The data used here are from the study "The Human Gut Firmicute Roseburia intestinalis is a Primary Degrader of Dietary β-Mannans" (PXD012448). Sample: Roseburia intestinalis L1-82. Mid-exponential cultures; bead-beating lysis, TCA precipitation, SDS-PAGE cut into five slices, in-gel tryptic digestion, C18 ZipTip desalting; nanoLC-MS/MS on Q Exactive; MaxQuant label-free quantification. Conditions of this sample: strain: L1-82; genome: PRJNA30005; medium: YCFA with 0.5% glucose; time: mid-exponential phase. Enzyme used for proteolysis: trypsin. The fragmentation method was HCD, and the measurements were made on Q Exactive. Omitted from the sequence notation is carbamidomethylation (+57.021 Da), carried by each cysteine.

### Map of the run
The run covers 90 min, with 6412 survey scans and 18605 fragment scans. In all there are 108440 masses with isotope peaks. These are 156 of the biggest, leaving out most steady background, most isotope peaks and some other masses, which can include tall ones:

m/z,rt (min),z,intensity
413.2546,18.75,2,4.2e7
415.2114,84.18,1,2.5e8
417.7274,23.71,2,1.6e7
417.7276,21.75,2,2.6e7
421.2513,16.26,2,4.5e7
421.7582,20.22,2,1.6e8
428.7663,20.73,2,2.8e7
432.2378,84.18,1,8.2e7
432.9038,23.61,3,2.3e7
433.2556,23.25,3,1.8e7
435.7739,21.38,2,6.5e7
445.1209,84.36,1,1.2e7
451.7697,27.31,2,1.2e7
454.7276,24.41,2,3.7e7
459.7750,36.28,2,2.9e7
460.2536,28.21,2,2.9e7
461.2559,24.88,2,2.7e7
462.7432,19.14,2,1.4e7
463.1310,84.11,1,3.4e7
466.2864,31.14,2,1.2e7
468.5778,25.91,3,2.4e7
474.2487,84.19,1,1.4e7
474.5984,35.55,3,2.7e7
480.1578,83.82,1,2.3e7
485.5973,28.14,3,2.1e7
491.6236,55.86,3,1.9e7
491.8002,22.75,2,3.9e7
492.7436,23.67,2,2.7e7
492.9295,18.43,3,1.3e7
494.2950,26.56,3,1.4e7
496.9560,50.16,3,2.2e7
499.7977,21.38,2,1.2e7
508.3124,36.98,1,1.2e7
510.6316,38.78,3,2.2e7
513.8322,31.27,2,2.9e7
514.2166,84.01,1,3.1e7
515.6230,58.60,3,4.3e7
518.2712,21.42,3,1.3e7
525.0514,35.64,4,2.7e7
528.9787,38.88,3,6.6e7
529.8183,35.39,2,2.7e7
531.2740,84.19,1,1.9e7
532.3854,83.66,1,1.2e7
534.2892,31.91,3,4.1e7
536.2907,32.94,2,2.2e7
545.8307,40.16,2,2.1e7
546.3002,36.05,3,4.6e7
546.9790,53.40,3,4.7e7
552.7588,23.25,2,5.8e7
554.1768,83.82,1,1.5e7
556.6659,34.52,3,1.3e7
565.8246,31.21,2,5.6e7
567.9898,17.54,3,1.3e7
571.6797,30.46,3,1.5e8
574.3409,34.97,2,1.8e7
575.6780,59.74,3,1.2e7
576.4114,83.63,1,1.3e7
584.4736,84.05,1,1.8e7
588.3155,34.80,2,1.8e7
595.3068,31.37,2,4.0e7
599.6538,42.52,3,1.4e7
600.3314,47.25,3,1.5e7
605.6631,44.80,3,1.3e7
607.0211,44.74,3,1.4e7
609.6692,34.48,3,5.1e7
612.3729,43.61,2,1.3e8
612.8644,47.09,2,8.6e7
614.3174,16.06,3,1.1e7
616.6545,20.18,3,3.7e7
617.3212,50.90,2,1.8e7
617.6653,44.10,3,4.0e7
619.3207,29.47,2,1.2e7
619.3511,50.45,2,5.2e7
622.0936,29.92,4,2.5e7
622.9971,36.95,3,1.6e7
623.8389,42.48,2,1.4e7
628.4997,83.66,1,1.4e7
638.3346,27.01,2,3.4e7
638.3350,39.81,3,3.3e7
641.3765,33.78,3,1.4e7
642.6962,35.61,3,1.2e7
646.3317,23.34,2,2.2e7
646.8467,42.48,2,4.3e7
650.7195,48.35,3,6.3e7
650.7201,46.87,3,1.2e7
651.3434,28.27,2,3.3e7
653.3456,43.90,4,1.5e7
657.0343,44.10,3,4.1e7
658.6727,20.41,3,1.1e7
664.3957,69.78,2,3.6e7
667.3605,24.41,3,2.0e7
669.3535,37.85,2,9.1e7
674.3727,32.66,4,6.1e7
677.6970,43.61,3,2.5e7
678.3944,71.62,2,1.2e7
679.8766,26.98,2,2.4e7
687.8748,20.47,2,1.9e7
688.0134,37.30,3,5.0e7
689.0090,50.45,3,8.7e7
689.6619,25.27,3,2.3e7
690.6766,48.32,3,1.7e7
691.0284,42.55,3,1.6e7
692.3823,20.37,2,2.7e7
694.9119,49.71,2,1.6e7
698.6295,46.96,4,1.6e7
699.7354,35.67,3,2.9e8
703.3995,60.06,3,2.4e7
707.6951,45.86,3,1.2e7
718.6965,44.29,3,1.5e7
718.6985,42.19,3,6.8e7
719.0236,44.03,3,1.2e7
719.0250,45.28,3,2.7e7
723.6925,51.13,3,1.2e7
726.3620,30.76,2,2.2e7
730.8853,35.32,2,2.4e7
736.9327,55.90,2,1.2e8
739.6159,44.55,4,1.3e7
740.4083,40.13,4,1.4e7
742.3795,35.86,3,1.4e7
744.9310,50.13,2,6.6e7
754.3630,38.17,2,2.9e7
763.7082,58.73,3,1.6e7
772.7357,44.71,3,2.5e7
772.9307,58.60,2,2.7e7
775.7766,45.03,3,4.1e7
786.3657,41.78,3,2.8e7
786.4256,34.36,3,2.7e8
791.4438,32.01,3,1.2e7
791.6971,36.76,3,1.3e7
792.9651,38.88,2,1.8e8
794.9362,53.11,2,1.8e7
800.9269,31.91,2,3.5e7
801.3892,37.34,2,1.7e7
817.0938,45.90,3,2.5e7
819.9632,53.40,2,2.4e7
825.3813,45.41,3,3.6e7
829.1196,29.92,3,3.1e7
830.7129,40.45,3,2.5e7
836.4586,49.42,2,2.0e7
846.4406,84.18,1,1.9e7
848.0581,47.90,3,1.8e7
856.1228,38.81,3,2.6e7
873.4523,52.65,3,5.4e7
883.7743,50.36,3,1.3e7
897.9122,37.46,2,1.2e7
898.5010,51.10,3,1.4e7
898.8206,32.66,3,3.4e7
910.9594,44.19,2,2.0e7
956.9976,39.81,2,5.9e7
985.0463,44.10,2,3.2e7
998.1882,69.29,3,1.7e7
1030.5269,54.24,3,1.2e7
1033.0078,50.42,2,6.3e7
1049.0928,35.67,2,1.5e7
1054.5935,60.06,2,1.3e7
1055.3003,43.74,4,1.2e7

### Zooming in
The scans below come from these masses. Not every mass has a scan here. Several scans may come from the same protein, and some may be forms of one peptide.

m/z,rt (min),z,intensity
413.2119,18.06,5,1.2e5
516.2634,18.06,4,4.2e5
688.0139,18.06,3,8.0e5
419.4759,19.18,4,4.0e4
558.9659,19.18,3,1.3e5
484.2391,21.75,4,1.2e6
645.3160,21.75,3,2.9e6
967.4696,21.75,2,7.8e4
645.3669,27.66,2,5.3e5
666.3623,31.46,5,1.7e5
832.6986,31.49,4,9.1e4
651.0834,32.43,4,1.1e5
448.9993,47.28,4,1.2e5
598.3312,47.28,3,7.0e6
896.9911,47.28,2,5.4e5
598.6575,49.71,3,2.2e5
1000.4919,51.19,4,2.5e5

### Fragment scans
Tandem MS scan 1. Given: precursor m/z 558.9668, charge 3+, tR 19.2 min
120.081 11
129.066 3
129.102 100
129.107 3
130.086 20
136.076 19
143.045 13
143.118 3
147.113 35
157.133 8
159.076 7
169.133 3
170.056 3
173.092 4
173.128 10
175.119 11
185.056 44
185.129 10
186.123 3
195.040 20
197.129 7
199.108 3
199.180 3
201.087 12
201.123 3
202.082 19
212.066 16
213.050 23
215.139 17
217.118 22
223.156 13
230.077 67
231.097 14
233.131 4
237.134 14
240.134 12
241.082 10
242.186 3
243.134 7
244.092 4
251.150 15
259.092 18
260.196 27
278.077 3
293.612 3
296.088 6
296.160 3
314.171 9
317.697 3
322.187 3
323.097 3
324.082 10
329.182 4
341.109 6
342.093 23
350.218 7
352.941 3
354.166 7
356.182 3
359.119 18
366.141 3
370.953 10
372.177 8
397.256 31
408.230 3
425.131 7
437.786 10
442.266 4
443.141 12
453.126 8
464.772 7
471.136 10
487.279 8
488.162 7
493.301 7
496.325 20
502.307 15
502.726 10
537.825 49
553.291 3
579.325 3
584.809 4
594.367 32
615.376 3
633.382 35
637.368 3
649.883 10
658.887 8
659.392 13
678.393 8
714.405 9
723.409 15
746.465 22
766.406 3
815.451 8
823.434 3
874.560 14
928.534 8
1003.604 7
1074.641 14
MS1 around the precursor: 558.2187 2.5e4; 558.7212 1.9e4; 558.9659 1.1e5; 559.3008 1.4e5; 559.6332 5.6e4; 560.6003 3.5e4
What each peak is: [(129.102, "y1-H2O"), (230.077, "b2"), (537.825, "y9++"), (633.382, "y5"), (147.113, "y1"), (594.367, "y10++"), (397.256, "y3"), (260.196, "y2"), (213.050, "b2-NH3"), (342.093, "b3-NH3"), (746.465, "y6"), (130.086, "y1-NH3"), (496.325, "y4"), (202.082, "a2"), (359.119, "b3"), (259.092, "int(EE)"), (215.139, "int(EI-CO)"), (212.066, "b2-H2O"), (723.409, "y12++"), (502.307, "y8++"), (251.150, "int(IH)"), (874.560, "y7"), (231.097, "int(EE-CO)"), (237.134, "int(HV)"), (1074.641, "y9"), (223.156, "int(IH-CO)"), (201.087, "int(AE)"), (437.786, "y7++"), (241.082, "int(EE-H2O)"), (471.136, "b4-NH3"), (649.883, "y11-H2O++"), (185.129, "int(IA)"), (714.405, "y12-H2O++"), (314.171, "int(EIA)"), (658.887, "y11++"), (157.133, "int(IA-CO)"), (487.279, "int(IHVH)"), (372.177, "int(EEI)"), (243.134, "int(EI)"), (1003.604, "y8"), (493.301, "y8-H2O++"), (488.162, "b4"), (354.166, "int(EEI-H2O)"), (350.218, "int(IHV)"), (341.109, "b3-H2O"), (173.092, "int(AE-CO)"), (329.182, "int(AEK)"), (442.266, "int(IAEK)"), (244.092, "int(NE)"), (553.291, "parent-NH3+++"), (296.160, "int(EIA-H2O)"), (242.186, "y2-H2O")]
Match: DNEEIAEKIHVHIK
P(correct): 99%

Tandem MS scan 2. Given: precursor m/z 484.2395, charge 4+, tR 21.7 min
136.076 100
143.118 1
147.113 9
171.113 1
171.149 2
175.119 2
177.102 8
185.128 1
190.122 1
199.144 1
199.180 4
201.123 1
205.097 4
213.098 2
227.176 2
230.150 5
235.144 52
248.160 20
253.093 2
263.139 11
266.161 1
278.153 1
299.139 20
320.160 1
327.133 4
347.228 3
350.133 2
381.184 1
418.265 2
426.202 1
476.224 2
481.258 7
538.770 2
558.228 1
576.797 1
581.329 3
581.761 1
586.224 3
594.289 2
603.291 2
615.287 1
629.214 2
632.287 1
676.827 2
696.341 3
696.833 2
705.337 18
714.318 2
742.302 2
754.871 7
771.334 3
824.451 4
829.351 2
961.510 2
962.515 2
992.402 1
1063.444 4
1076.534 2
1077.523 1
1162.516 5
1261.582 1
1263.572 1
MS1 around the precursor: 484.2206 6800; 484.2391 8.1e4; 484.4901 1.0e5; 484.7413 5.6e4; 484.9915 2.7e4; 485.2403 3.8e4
What each peak is: [(136.076, "imm Y"), (235.144, "a2"), (299.139, "int(YY-CO)"), (248.160, "y2"), (705.337, "y12++"), (263.139, "b2"), (147.113, "y1"), (177.102, "int(GF-CO)"), (481.258, "y8++"), (754.871, "y13++"), (230.150, "y2-H2O"), (327.133, "int(YY)"), (205.097, "int(GF)"), (824.451, "y7"), (581.329, "y5"), (347.228, "y3"), (418.265, "y4"), (962.515, "y8 iso1"), (961.510, "y8"), (603.291, "y10++"), (594.289, "y10-H2O++"), (538.770, "y9++"), (253.093, "int(DH)"), (1076.534, "y9"), (676.827, "y11++"), (350.133, "int(DYA)"), (426.202, "b3"), (266.161, "int(HK)"), (201.123, "y4-NH3++"), (381.184, "int(DHK)"), (143.118, "int(AV-CO)"), (320.160, "int(YVG)"), (171.113, "int(AV)")]
Match: VYYVGFEDHKDYAVTK
P(correct): 99%

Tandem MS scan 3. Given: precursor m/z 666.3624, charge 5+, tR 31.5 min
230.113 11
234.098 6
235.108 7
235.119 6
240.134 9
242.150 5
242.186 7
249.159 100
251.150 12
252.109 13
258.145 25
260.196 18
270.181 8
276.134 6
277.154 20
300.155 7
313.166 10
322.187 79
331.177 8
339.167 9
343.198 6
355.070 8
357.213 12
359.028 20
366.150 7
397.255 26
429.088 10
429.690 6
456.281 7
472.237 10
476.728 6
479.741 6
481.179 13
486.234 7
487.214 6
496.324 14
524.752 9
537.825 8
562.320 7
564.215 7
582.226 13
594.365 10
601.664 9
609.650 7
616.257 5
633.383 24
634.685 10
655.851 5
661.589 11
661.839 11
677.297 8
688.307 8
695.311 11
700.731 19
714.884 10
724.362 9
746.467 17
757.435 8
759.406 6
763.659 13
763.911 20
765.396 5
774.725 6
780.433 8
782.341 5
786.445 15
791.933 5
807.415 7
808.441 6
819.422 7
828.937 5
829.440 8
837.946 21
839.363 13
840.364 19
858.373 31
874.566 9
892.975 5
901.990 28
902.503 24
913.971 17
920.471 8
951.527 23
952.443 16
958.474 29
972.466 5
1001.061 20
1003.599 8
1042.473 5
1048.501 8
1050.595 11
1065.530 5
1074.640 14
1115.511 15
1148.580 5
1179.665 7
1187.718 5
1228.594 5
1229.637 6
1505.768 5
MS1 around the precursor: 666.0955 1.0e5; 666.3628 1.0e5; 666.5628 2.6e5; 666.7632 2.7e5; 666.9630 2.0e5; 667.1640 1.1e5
Relative to scan 1, the neutral mass is about 1652.90 Da heavier. The peaks in common include scan 1's y4, y5, y6, y7, y8, y9, y9++ and y10++.
What each peak is: [(249.159, "a2"), (858.373, "b8"), (901.990, "y15++"), (397.255, "y3"), (258.145, "int(EK)"), (633.383, "y5"), (951.527, "y16++"), (837.946, "y14++"), (1001.061, "y17++"), (277.154, "b2"), (840.364, "b8-H2O"), (700.731, "y18+++"), (260.196, "y2"), (746.467, "y6"), (1115.511, "b11"), (786.445, "y21+++"), (1074.640, "y9"), (496.324, "y4"), (252.109, "int(HN)"), (251.150, "int(IH)"), (357.213, "int(SGIV)"), (1050.595, "y18++"), (634.685, "y16+++"), (594.365, "y10++"), (874.566, "y7"), (601.664, "y15+++"), (240.134, "int(EK-H2O)"), (270.181, "int(GIV)"), (780.433, "y13++"), (1003.599, "y8"), (757.435, "y20+++"), (829.440, "y14-H2O++ iso1"), (537.825, "y9++"), (242.186, "y2-H2O"), (366.150, "int(GGHN)"), (486.234, "b9++"), (429.690, "b8++"), (343.198, "int(VKD)"), (487.214, "int(KDNE)"), (1228.594, "b12"), (1187.718, "y10"), (828.937, "y14-H2O++")]
Match: YLGGHNDTISGIVVVKDNEEIAEKIHVHIK
P(correct): 99%

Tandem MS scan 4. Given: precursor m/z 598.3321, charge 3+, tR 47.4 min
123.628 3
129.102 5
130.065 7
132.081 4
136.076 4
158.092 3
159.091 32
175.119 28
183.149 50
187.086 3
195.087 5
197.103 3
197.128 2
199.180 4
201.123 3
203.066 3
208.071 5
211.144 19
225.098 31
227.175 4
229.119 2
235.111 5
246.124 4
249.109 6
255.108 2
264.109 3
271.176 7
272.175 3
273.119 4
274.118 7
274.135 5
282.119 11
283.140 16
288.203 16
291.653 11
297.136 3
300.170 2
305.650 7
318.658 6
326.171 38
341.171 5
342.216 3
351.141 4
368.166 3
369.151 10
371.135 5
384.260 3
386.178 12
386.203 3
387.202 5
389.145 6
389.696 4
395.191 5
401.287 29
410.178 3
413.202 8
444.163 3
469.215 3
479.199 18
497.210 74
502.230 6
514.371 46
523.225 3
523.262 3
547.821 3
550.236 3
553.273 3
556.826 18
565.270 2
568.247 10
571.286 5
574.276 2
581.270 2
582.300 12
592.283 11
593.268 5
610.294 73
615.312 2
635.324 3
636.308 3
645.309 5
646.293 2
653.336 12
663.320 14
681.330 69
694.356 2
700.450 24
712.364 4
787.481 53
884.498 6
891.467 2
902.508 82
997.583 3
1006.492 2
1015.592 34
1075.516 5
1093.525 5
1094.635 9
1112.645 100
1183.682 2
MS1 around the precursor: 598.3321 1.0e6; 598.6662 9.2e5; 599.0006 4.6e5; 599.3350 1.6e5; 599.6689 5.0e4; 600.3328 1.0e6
What each peak is: [(1112.645, "y9"), (902.508, "y7"), (497.210, "b5"), (610.294, "b6"), (681.330, "b7"), (787.481, "y6"), (183.149, "int(PL-CO)"), (514.371, "y4"), (326.171, "int(PLD)"), (1015.592, "y8"), (159.091, "imm W"), (225.098, "b2"), (401.287, "y3"), (175.119, "y1"), (700.450, "y5"), (211.144, "int(PL)"), (556.826, "y9++"), (479.199, "b5-H2O"), (288.203, "y2"), (663.320, "b7-H2O"), (582.300, "a6"), (653.336, "a7"), (592.283, "b6-H2O"), (282.119, "b3"), (369.151, "b4"), (1094.635, "y9-H2O"), (413.202, "int(PLDS)"), (271.176, "y2-NH3"), (274.118, "int(SW)"), (305.650, "b6++"), (884.498, "y7-H2O"), (249.109, "b5++"), (502.230, "int(LDSW)"), (389.145, "int(DSW)"), (1093.525, "b11"), (1075.516, "b11-H2O"), (387.202, "int(SWL)"), (371.135, "int(DSW-H2O)"), (341.171, "b7++"), (593.268, "b6-NH3"), (195.087, "int(HG)"), (199.180, "int(LI-CO)"), (712.364, "int(PLDSWL)"), (351.141, "b4-H2O"), (246.124, "int(SW-CO)"), (227.175, "int(LI)"), (273.119, "int(GSQ)"), (389.696, "b8++"), (197.103, "a2"), (469.215, "a5"), (342.216, "y5-NH3++"), (547.821, "y9-H2O++"), (158.092, "y1-NH3"), (264.109, "b3-H2O"), (997.583, "y8-H2O"), (203.066, "int(DS)"), (384.260, "y3-NH3"), (410.178, "int(HGSQ)"), (386.203, "int(GSQL)"), (272.175, "int(WL-CO)"), (297.136, "b6-NH3++"), (201.123, "int(LD-CO)"), (891.467, "b9"), (229.119, "int(LD)"), (1006.492, "b10"), (255.108, "int(GSQ-H2O)"), (1183.682, "y10"), (300.170, "int(WL)")]
Match: SHGSQLAPLDSWLILR
P(correct): 99%

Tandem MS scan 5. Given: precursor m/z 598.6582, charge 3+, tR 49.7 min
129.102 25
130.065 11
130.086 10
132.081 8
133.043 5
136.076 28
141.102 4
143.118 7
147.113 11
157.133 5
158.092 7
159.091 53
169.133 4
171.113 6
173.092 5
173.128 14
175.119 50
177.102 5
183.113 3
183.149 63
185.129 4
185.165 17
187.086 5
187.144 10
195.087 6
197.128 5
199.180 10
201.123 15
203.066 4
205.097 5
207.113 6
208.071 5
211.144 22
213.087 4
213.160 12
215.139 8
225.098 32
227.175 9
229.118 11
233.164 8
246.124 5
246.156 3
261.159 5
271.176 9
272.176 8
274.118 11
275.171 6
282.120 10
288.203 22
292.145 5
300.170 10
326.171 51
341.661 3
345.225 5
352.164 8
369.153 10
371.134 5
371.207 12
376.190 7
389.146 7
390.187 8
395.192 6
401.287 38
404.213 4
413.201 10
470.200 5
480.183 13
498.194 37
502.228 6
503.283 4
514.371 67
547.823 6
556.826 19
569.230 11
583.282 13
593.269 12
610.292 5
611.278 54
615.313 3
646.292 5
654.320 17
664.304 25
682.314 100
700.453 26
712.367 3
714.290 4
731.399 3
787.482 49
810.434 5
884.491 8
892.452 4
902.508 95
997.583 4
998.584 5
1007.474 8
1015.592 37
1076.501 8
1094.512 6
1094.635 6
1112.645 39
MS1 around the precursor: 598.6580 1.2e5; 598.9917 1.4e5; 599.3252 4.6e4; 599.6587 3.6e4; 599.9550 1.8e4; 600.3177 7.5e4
Compared with scan 4, this peptide measures about 0.98 Da heavier. Recurring here: scan 4's y3, y4, y5, y6, y7, y8, y9 and y9++. Shifted by that mass, divided by the ion's charge: that scan's b5 to 498.194, b6 to 611.278, b7 to 682.314, b7++ to 341.661, b8++ to 390.187.
What each peak is: [(682.314, "b7"), (902.508, "y7"), (514.371, "y4"), (183.149, "int(PL-CO)"), (611.278, "b6"), (159.091, "imm W"), (326.171, "int(PLD)"), (175.119, "y1"), (787.482, "y6"), (1112.645, "y9"), (401.287, "y3"), (1015.592, "y8"), (498.194, "b5"), (225.098, "b2"), (700.453, "y5"), (664.304, "b7-H2O"), (211.144, "int(PL)"), (288.203, "y2"), (556.826, "y9++"), (654.320, "a7"), (201.123, "int(LD-CO)"), (480.183, "b5-H2O"), (583.282, "a6"), (593.269, "b6-H2O"), (274.118, "int(SW)"), (229.118, "int(LD)"), (199.180, "int(LI-CO)"), (300.170, "int(WL)"), (413.201, "int(PLDS)"), (282.120, "b3"), (369.153, "b4"), (227.175, "int(LI)"), (271.176, "y2-NH3"), (884.491, "y7-H2O"), (1076.501, "b11-H2O"), (390.187, "b8++"), (1007.474, "b10"), (272.176, "int(WL-CO)"), (389.146, "int(DSW)"), (158.092, "y1-NH3"), (502.228, "int(LDSW)"), (195.087, "int(HG)"), (1094.512, "b11"), (547.823, "y9-H2O++"), (1094.635, "y9-H2O"), (470.200, "a5"), (246.124, "int(SW-CO)"), (998.584, "y8-H2O iso1"), (371.134, "int(DSW-H2O)"), (157.133, "int(LA-CO)"), (892.452, "b9"), (997.583, "y8-H2O"), (203.066, "int(DS)"), (185.129, "int(LA)"), (712.367, "int(PLDSWL)"), (341.661, "b7++")]
Match: SHGSQ(+0.98)LAPLDSWLILR
P(correct): 99%

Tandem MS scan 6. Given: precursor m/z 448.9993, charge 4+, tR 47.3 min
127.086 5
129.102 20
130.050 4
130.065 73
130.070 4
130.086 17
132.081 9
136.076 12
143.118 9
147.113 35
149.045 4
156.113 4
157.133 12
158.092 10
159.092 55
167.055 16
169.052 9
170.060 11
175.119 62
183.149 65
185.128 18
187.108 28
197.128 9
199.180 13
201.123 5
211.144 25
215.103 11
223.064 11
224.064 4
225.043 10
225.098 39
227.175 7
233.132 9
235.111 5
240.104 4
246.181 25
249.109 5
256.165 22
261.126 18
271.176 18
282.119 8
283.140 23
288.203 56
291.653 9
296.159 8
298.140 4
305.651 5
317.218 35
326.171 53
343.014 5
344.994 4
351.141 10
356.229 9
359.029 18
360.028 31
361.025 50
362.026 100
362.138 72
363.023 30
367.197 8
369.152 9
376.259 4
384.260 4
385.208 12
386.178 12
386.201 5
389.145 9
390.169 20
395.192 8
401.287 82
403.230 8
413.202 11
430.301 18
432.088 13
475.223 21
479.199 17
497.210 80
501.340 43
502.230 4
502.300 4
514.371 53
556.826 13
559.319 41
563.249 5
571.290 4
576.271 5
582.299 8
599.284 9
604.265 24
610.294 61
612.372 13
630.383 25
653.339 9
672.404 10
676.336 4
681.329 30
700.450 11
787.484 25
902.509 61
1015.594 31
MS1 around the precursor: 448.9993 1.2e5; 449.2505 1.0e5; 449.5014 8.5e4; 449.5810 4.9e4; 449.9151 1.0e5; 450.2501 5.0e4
Same neutral mass as scan 4, in a different charge state and at about the same time. Recurring here: that scan's y2, y3, y4, y5, y6, y7, y8 and y9++.
What each peak is: [(401.287, "y3"), (497.210, "b5"), (175.119, "y1"), (610.294, "b6"), (902.509, "y7"), (288.203, "y2"), (159.092, "imm W"), (326.171, "int(PLD)"), (514.371, "y4"), (225.098, "b2"), (1015.594, "y8"), (681.329, "b7"), (787.484, "y6"), (271.176, "y2-NH3"), (479.199, "b5-H2O"), (556.826, "y9++"), (700.450, "y5"), (413.202, "int(PLDS)"), (158.092, "y1-NH3"), (351.141, "b4-H2O"), (599.284, "int(PLDSW)"), (389.145, "int(DSW)"), (653.339, "a7"), (369.152, "b4"), (282.119, "b3"), (582.299, "a6"), (249.109, "b5++"), (386.201, "int(GSQL)"), (305.651, "b6++"), (502.230, "int(LDSW)"), (240.104, "b5-H2O++"), (384.260, "y3-NH3")]
Match: SHGSQLAPLDSWLILR
P(correct): 99%
Probably co-isolated: DVM(+15.99)LEIEAIAVK, charge 3, m/z 449.58; its peaks: y1 147.113, b2 215.103, y2 246.181, y3 317.218, b3 362.138, y4 430.301, b4 475.223, y5 501.340, b5 604.265, y6 630.383

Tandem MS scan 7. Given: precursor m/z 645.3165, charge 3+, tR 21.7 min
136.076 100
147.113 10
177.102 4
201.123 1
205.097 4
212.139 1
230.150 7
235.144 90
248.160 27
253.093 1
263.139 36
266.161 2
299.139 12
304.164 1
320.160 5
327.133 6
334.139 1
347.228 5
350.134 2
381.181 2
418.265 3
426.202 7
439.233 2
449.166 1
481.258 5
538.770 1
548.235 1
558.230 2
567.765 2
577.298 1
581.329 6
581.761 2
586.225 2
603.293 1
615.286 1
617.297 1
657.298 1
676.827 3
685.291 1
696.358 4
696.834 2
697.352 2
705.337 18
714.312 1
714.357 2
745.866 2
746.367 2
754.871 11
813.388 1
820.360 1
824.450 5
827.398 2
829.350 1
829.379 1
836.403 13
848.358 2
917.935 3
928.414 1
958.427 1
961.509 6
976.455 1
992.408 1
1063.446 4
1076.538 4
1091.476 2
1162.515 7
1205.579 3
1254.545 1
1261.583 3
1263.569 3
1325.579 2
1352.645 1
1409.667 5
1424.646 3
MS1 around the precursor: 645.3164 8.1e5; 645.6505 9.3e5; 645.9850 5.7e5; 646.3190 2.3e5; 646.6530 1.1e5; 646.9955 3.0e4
Same neutral mass as scan 2, at another charge and at about the same time. The peaks in common include scan 2's y8, y8++, y9, y9++, y10++, y11++, y12++ and y13++.
What each peak is: [(136.076, "imm Y"), (235.144, "a2"), (263.139, "b2"), (248.160, "y2"), (705.337, "y12++"), (836.403, "y14++"), (299.139, "int(YY-CO)"), (754.871, "y13++"), (147.113, "y1"), (230.150, "y2-H2O"), (426.202, "b3"), (327.133, "int(YY)"), (581.329, "y5"), (961.509, "y8"), (1409.667, "y12"), (347.228, "y3"), (481.258, "y8++"), (320.160, "int(YVG)"), (824.450, "y7"), (177.102, "int(GF-CO)"), (696.358, "y6"), (205.097, "int(GF)"), (1076.538, "y9"), (1205.579, "y10"), (418.265, "y4"), (917.935, "y15++"), (676.827, "y11++"), (827.398, "y14-H2O++"), (350.134, "int(DYA)"), (266.161, "int(HK)"), (746.367, "y13-H2O++ iso1"), (745.866, "y13-H2O++"), (603.293, "y10++"), (201.123, "y4-NH3++"), (538.770, "y9++"), (449.166, "int(GFED)"), (304.164, "int(VGF)"), (334.139, "int(GFE)"), (253.093, "int(DH)"), (1352.645, "y11")]
Match: VYYVGFEDHKDYAVTK
P(correct): 99%

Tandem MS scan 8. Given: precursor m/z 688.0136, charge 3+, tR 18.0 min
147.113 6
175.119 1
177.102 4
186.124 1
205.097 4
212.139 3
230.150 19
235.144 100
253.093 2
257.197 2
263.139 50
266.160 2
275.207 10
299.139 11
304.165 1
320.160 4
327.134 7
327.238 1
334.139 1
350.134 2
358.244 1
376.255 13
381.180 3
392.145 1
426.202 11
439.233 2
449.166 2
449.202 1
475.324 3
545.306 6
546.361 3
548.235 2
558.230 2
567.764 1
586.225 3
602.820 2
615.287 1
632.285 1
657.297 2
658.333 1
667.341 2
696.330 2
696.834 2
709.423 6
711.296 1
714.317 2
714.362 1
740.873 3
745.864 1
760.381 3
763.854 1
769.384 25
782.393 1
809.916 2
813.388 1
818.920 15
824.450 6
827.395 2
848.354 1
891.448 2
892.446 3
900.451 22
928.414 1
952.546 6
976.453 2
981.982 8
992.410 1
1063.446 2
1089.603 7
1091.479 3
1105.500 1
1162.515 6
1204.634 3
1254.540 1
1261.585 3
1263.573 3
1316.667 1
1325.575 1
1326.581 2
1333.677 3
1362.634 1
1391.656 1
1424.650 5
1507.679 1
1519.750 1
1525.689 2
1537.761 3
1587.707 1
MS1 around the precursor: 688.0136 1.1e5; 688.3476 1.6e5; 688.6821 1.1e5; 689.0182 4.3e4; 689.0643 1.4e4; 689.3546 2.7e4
Relative to scan 2, this peptide measures about 128.09 Da heavier. Recurring here: that scan's b2, b3 and y1. Shifted by that mass: that scan's y2 to 376.255 (y3 here), y3 to 475.324 (y4 here), y4 to 546.361 (y5 here), y5 to 709.423 (y6 here), y7 to 952.546 (y8 here).
What each peak is: [(235.144, "a2"), (263.139, "b2"), (769.384, "y13++"), (900.451, "y15++"), (230.150, "int(TK)"), (818.920, "y14++"), (376.255, "y3"), (426.202, "b3"), (299.139, "int(YY-CO)"), (275.207, "y2"), (981.982, "y16++"), (327.134, "int(YY)"), (1089.603, "y9"), (824.450, "y7"), (545.306, "y9++"), (147.113, "y1"), (709.423, "y6"), (952.546, "y8"), (320.160, "int(YVG)"), (205.097, "int(GF)"), (177.102, "int(GF-CO)"), (760.381, "y13-H2O++"), (212.139, "int(TK-H2O)"), (475.324, "y4"), (740.873, "y12++"), (1204.634, "y10"), (1537.761, "y13"), (1333.677, "y11"), (546.361, "y5"), (891.448, "y15-H2O++"), (809.916, "y14-H2O++"), (266.160, "int(HK)"), (257.197, "y2-H2O"), (350.134, "int(DYA)"), (602.820, "y10++"), (667.341, "y11++"), (449.166, "int(GFED)"), (253.093, "int(DH)"), (1587.707, "b13"), (658.333, "y11-H2O++"), (449.202, "int(DYAV)"), (334.139, "int(GFE)"), (304.165, "int(VGF)"), (358.244, "y3-H2O"), (1519.750, "y13-H2O"), (392.145, "int(FED)")]
Match: VYYVGFEDHKDYAVTKK
P(correct): 99%

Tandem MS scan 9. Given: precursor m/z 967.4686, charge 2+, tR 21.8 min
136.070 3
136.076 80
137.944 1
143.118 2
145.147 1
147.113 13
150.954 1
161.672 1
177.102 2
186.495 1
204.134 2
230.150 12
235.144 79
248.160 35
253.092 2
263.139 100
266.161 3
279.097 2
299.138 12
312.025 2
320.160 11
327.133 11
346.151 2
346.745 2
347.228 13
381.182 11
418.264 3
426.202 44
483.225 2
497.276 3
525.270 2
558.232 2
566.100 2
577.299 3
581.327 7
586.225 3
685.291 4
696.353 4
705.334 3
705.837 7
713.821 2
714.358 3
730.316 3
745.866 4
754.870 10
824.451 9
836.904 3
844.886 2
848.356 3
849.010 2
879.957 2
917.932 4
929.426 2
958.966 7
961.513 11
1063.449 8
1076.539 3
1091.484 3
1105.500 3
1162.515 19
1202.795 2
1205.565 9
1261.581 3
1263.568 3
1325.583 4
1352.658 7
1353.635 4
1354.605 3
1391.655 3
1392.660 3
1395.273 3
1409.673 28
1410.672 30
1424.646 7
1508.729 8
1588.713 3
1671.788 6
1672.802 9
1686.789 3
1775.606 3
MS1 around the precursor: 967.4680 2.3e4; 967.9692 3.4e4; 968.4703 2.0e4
The same neutral mass as scan 7, in a different charge state and at about the same time. The peaks in common include scan 7's y8, y9, y10, y11, y12, y12++, y13++ and y15++.
What each peak is: [(263.139, "b2"), (136.076, "imm Y"), (235.144, "a2"), (426.202, "b3"), (248.160, "y2"), (1410.672, "y12 iso1"), (1409.673, "y12"), (347.228, "y3"), (147.113, "y1"), (230.150, "y2-H2O"), (299.138, "int(YY-CO)"), (961.513, "y8"), (320.160, "int(YVG)"), (327.133, "int(YY)"), (754.870, "y13++"), (1205.565, "y10"), (1672.802, "y14 iso1"), (824.451, "y7"), (1508.729, "y13"), (581.327, "y5"), (1352.658, "y11"), (958.966, "parent-NH3++"), (1671.788, "y14"), (917.932, "y15++"), (696.353, "y6"), (1353.635, "b11"), (745.866, "y13-H2O++"), (705.334, "y12++"), (1392.660, "y12-NH3"), (1076.539, "y9"), (1391.655, "y12-H2O"), (266.161, "int(HK)"), (1686.789, "b14"), (497.276, "a4"), (418.264, "y4"), (525.270, "b4"), (253.092, "int(DH)"), (279.097, "int(DY)"), (483.225, "int(YYVG)")]
Match: VYYVGFEDHKDYAVTK
P(correct): 99%

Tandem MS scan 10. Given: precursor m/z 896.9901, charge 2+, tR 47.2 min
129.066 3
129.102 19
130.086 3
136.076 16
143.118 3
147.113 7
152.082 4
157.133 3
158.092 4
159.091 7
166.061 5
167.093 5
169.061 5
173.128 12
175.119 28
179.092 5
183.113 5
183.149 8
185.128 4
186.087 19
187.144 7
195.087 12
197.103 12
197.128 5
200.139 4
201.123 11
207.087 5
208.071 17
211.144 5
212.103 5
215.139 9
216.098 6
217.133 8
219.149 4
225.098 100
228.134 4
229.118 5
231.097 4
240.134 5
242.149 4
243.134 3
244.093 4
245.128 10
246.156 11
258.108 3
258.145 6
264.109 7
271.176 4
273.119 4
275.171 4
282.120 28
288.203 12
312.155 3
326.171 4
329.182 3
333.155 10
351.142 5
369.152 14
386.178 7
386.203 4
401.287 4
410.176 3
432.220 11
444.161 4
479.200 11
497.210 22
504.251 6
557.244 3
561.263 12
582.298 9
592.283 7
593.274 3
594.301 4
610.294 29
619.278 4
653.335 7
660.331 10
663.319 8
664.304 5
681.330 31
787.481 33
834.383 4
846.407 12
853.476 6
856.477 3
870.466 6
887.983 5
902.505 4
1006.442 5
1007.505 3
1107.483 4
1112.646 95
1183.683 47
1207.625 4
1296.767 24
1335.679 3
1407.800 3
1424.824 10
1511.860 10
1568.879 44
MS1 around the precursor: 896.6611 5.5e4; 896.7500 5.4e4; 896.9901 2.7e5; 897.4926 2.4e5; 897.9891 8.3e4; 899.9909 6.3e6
The same neutral mass as scan 6, in a different charge state and at about the same time. The peaks in common include that scan's b5, b6, b7, y1, y2, y3, y6 and y7.
What each peak is: [(225.098, "b2"), (1112.646, "y9"), (1183.683, "y10"), (1568.879, "y14"), (787.481, "y6"), (681.330, "b7"), (610.294, "b6"), (175.119, "y1"), (282.120, "b3"), (1296.767, "y11"), (497.210, "b5"), (369.152, "b4"), (195.087, "int(HG)"), (197.103, "a2"), (288.203, "y2"), (201.123, "int(LD-CO)"), (479.200, "b5-H2O"), (1424.824, "y12"), (1511.860, "y13"), (582.298, "a6"), (183.149, "int(PL-CO)"), (663.319, "b7-H2O"), (159.091, "imm W"), (592.283, "b6-H2O"), (264.109, "b3-H2O"), (653.335, "a7"), (853.476, "y15++"), (216.098, "int(SQ)"), (211.144, "int(PL)"), (664.304, "b7-NH3"), (207.087, "b2-H2O"), (351.142, "b4-H2O"), (167.093, "int(HG-CO)"), (229.118, "int(LD)"), (887.983, "parent-H2O++"), (401.287, "y3"), (902.505, "y7"), (326.171, "int(PLD)"), (273.119, "int(GSQ)"), (158.092, "y1-NH3"), (185.128, "int(LA)"), (242.149, "int(QL)"), (386.203, "int(GSQL)"), (271.176, "y2-NH3"), (157.133, "int(LA-CO)"), (329.182, "int(SQL)"), (1407.800, "y12-NH3"), (410.176, "int(HGSQ)")]
Match: SHGSQLAPLDSWLILR
P(correct): 99%

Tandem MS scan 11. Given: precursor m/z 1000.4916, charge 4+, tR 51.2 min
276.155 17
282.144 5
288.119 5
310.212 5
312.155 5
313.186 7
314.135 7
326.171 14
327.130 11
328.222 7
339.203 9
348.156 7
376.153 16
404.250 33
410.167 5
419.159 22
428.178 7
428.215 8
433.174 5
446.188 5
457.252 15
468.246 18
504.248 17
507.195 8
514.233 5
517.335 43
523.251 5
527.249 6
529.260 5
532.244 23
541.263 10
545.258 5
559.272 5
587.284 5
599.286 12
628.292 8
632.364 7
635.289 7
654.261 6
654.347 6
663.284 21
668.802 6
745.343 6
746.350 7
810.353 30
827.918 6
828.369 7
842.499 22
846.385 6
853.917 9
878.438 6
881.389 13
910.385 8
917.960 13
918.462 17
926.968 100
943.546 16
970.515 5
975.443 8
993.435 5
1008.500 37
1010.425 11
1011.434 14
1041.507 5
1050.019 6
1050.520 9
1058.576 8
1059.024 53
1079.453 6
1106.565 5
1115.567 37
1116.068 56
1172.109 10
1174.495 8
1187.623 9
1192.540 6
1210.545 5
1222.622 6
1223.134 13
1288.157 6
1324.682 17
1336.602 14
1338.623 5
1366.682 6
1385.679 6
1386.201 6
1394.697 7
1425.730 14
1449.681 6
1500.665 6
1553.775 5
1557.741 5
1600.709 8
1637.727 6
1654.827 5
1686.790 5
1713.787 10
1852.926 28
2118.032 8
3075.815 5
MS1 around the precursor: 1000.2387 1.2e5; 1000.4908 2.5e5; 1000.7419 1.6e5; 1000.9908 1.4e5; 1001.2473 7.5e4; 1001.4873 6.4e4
What each peak is: [(926.968, "y16++"), (1116.068, "y19++ iso1"), (1059.024, "y18++"), (517.335, "y4"), (1008.500, "y17++"), (1115.567, "y19++"), (404.250, "y3"), (810.353, "b7"), (1852.926, "y16"), (532.244, "b5"), (419.159, "b4"), (842.499, "y7"), (663.284, "b6"), (468.246, "b5-CH4SO"), (504.248, "a5"), (276.155, "y2"), (918.462, "y16-NH3++"), (1324.682, "y11"), (376.153, "int(DM(+15.99)I)"), (943.546, "y8"), (1011.434, "b9 iso1"), (1425.730, "y12"), (326.171, "int(PLD)"), (1223.134, "y21++ iso1"), (881.389, "b8"), (917.960, "y16-H2O++"), (599.286, "b6-CH4SO"), (1010.425, "b9"), (1172.109, "y20++"), (1050.520, "y18-NH3++"), (1187.623, "y10"), (1058.576, "y9"), (428.215, "int(PTTQ)"), (507.195, "int(DM(+15.99)IM)"), (328.222, "int(TLI)"), (1394.697, "y25++"), (635.289, "a6"), (348.156, "int(FAE)"), (632.364, "y5"), (314.135, "int(DTP)"), (746.350, "b7-CH4SO"), (827.918, "y14++"), (1050.019, "y18-H2O++"), (878.438, "y15++"), (1192.540, "b11-H2O"), (1637.727, "b16-H2O"), (1222.622, "y21++"), (1079.453, "b10-H2O"), (529.260, "int(PTTQT)"), (310.212, "int(TLI-H2O)"), (514.233, "b5-H2O"), (288.119, "int(AES)"), (1106.565, "y19-H2O++"), (1654.827, "y14"), (1210.545, "b11"), (1553.775, "y13")]
Match: GVDM(+15.99)IMFAESLGGTETLITYPTTQTHEDTPLDIKEK at M+1
P(correct): 99%

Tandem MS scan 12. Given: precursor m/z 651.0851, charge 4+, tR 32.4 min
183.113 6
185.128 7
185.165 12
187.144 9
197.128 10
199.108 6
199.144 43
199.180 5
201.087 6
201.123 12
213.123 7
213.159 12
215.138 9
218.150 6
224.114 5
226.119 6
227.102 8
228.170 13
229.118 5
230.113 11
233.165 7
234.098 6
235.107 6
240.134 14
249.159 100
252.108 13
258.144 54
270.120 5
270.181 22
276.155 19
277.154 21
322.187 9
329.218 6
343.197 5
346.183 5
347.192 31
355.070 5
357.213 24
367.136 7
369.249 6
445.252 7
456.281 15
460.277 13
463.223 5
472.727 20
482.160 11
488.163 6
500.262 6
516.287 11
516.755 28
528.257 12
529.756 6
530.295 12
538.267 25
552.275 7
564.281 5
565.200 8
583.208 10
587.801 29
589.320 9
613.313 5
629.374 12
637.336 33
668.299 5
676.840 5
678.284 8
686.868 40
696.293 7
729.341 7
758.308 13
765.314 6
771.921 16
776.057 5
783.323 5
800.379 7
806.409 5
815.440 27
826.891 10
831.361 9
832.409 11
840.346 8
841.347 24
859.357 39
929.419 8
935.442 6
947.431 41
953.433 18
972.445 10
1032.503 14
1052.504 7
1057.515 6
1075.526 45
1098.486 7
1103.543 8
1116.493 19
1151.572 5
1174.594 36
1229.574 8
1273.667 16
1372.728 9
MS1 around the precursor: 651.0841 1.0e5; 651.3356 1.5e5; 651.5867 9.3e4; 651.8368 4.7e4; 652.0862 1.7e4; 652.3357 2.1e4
What each peak is: [(249.159, "a2"), (258.144, "y2-H2O"), (1075.526, "y9"), (199.144, "int(VV)"), (947.431, "y8"), (686.868, "y12++"), (859.357, "b8"), (1174.594, "y10"), (637.336, "y11++"), (347.192, "y3"), (587.801, "y10++"), (815.440, "y15++"), (538.267, "y9++"), (841.347, "b8-H2O"), (357.213, "int(SGIV)"), (270.181, "int(GIV)"), (277.154, "b2"), (276.155, "y2"), (1116.493, "b11"), (1273.667, "y11"), (771.921, "y14++"), (460.277, "y4"), (252.108, "int(GGH)"), (228.170, "int(VK)"), (758.308, "b7"), (528.257, "b5"), (185.165, "int(IV-CO)"), (213.159, "int(IV)"), (201.123, "int(IS)"), (832.409, "y7"), (197.128, "int(TI-H2O)"), (972.445, "b9"), (215.138, "int(TI)"), (1372.728, "y12"), (831.361, "a8"), (187.144, "int(TI-CO)"), (589.320, "y5"), (1229.574, "b12"), (929.419, "y8-H2O"), (1098.486, "b11-H2O"), (367.136, "int(GGHN(+0.98))"), (185.128, "int(IA)"), (201.087, "int(AE)"), (369.249, "int(GIVV)"), (500.262, "a5"), (529.756, "y9-NH3++"), (1057.515, "y9-H2O"), (488.163, "int(DNEE)"), (183.113, "int(IS-H2O)"), (343.197, "int(VKD)"), (776.057, "b22+++")]
Match: YLGGHN(+0.98)DTISGIVVVKDNEEIAEK
P(correct): 95%

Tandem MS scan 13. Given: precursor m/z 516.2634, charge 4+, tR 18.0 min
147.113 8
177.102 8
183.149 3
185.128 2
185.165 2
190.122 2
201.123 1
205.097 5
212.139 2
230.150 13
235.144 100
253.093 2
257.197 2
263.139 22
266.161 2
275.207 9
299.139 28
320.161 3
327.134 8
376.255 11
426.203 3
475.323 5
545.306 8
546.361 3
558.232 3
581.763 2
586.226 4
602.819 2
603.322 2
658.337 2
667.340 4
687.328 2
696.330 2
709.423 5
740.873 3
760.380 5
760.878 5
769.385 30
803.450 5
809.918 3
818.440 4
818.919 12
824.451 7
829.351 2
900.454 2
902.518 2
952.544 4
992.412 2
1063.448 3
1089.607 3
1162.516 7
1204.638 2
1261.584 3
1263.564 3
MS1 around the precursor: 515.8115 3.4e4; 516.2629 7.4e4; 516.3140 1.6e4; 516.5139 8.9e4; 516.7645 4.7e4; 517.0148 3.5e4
The same neutral mass as scan 8, at another charge and at about the same time. The peaks in common include scan 8's y9++, y10, y10++, y11++, y12++, y13++, y14++ and y15++.
What each peak is: [(235.144, "a2"), (769.385, "y13++"), (299.139, "int(YY-CO)"), (263.139, "b2"), (230.150, "int(TK)"), (818.919, "y14++"), (376.255, "y3"), (275.207, "y2"), (327.134, "int(YY)"), (177.102, "int(GF-CO)"), (545.306, "y9++"), (147.113, "y1"), (824.451, "y7"), (205.097, "int(GF)"), (709.423, "y6"), (475.323, "y4"), (760.878, "y13-NH3++"), (760.380, "y13-H2O++"), (952.544, "y8"), (667.340, "y11++"), (320.161, "int(YVG)"), (1089.607, "y9"), (426.203, "b3"), (740.873, "y12++"), (809.918, "y14-H2O++"), (546.361, "y5"), (212.139, "int(TK-H2O)"), (658.337, "y11-H2O++"), (266.161, "int(HK)"), (257.197, "y2-H2O"), (603.322, "y10++ iso1"), (900.454, "y15++"), (253.093, "int(DH)"), (602.819, "y10++"), (1204.638, "y10"), (201.123, "int(VT)")]
Match: VYYVGFEDHKDYAVTKK
P(correct): 99%

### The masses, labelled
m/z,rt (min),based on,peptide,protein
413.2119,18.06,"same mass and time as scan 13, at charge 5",VYYVGFEDHKDYAVTKK,mccB
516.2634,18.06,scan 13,VYYVGFEDHKDYAVTKK,mccB
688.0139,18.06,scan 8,VYYVGFEDHKDYAVTKK,mccB
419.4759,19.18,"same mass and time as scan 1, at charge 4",DNEEIAEKIHVHIK,mccB
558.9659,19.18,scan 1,DNEEIAEKIHVHIK,mccB
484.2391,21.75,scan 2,VYYVGFEDHKDYAVTK,mccB
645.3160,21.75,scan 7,VYYVGFEDHKDYAVTK,mccB
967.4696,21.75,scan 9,VYYVGFEDHKDYAVTK,mccB
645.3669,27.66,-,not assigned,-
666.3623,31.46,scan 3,YLGGHNDTISGIVVVKDNEEIAEKIHVHIK,mccB
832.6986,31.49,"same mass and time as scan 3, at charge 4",YLGGHNDTISGIVVVKDNEEIAEKIHVHIK,mccB
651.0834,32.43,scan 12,YLGGHN(+0.98)DTISGIVVVKDNEEIAEK,mccB
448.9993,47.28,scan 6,SHGSQLAPLDSWLILR,mccB
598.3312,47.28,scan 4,SHGSQLAPLDSWLILR,mccB
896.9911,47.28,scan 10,SHGSQLAPLDSWLILR,mccB
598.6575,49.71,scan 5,SHGSQ(+0.98)LAPLDSWLILR,mccB
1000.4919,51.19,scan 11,GVDM(+15.99)IMFAESLGGTETLITYPTTQTHEDTPLDIKEK at M+1,mccB

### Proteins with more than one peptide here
- Scans 1, 2, 3, 4, 5, 6, 7, 8, 9, 10, 11, 12 and 13: 7 peptides of Cys/Met metabolism PLP-dependent enzyme (mccB, C7GD73). These scans cover residues 211-256, 288-304 and 329-364 of its 394 residues.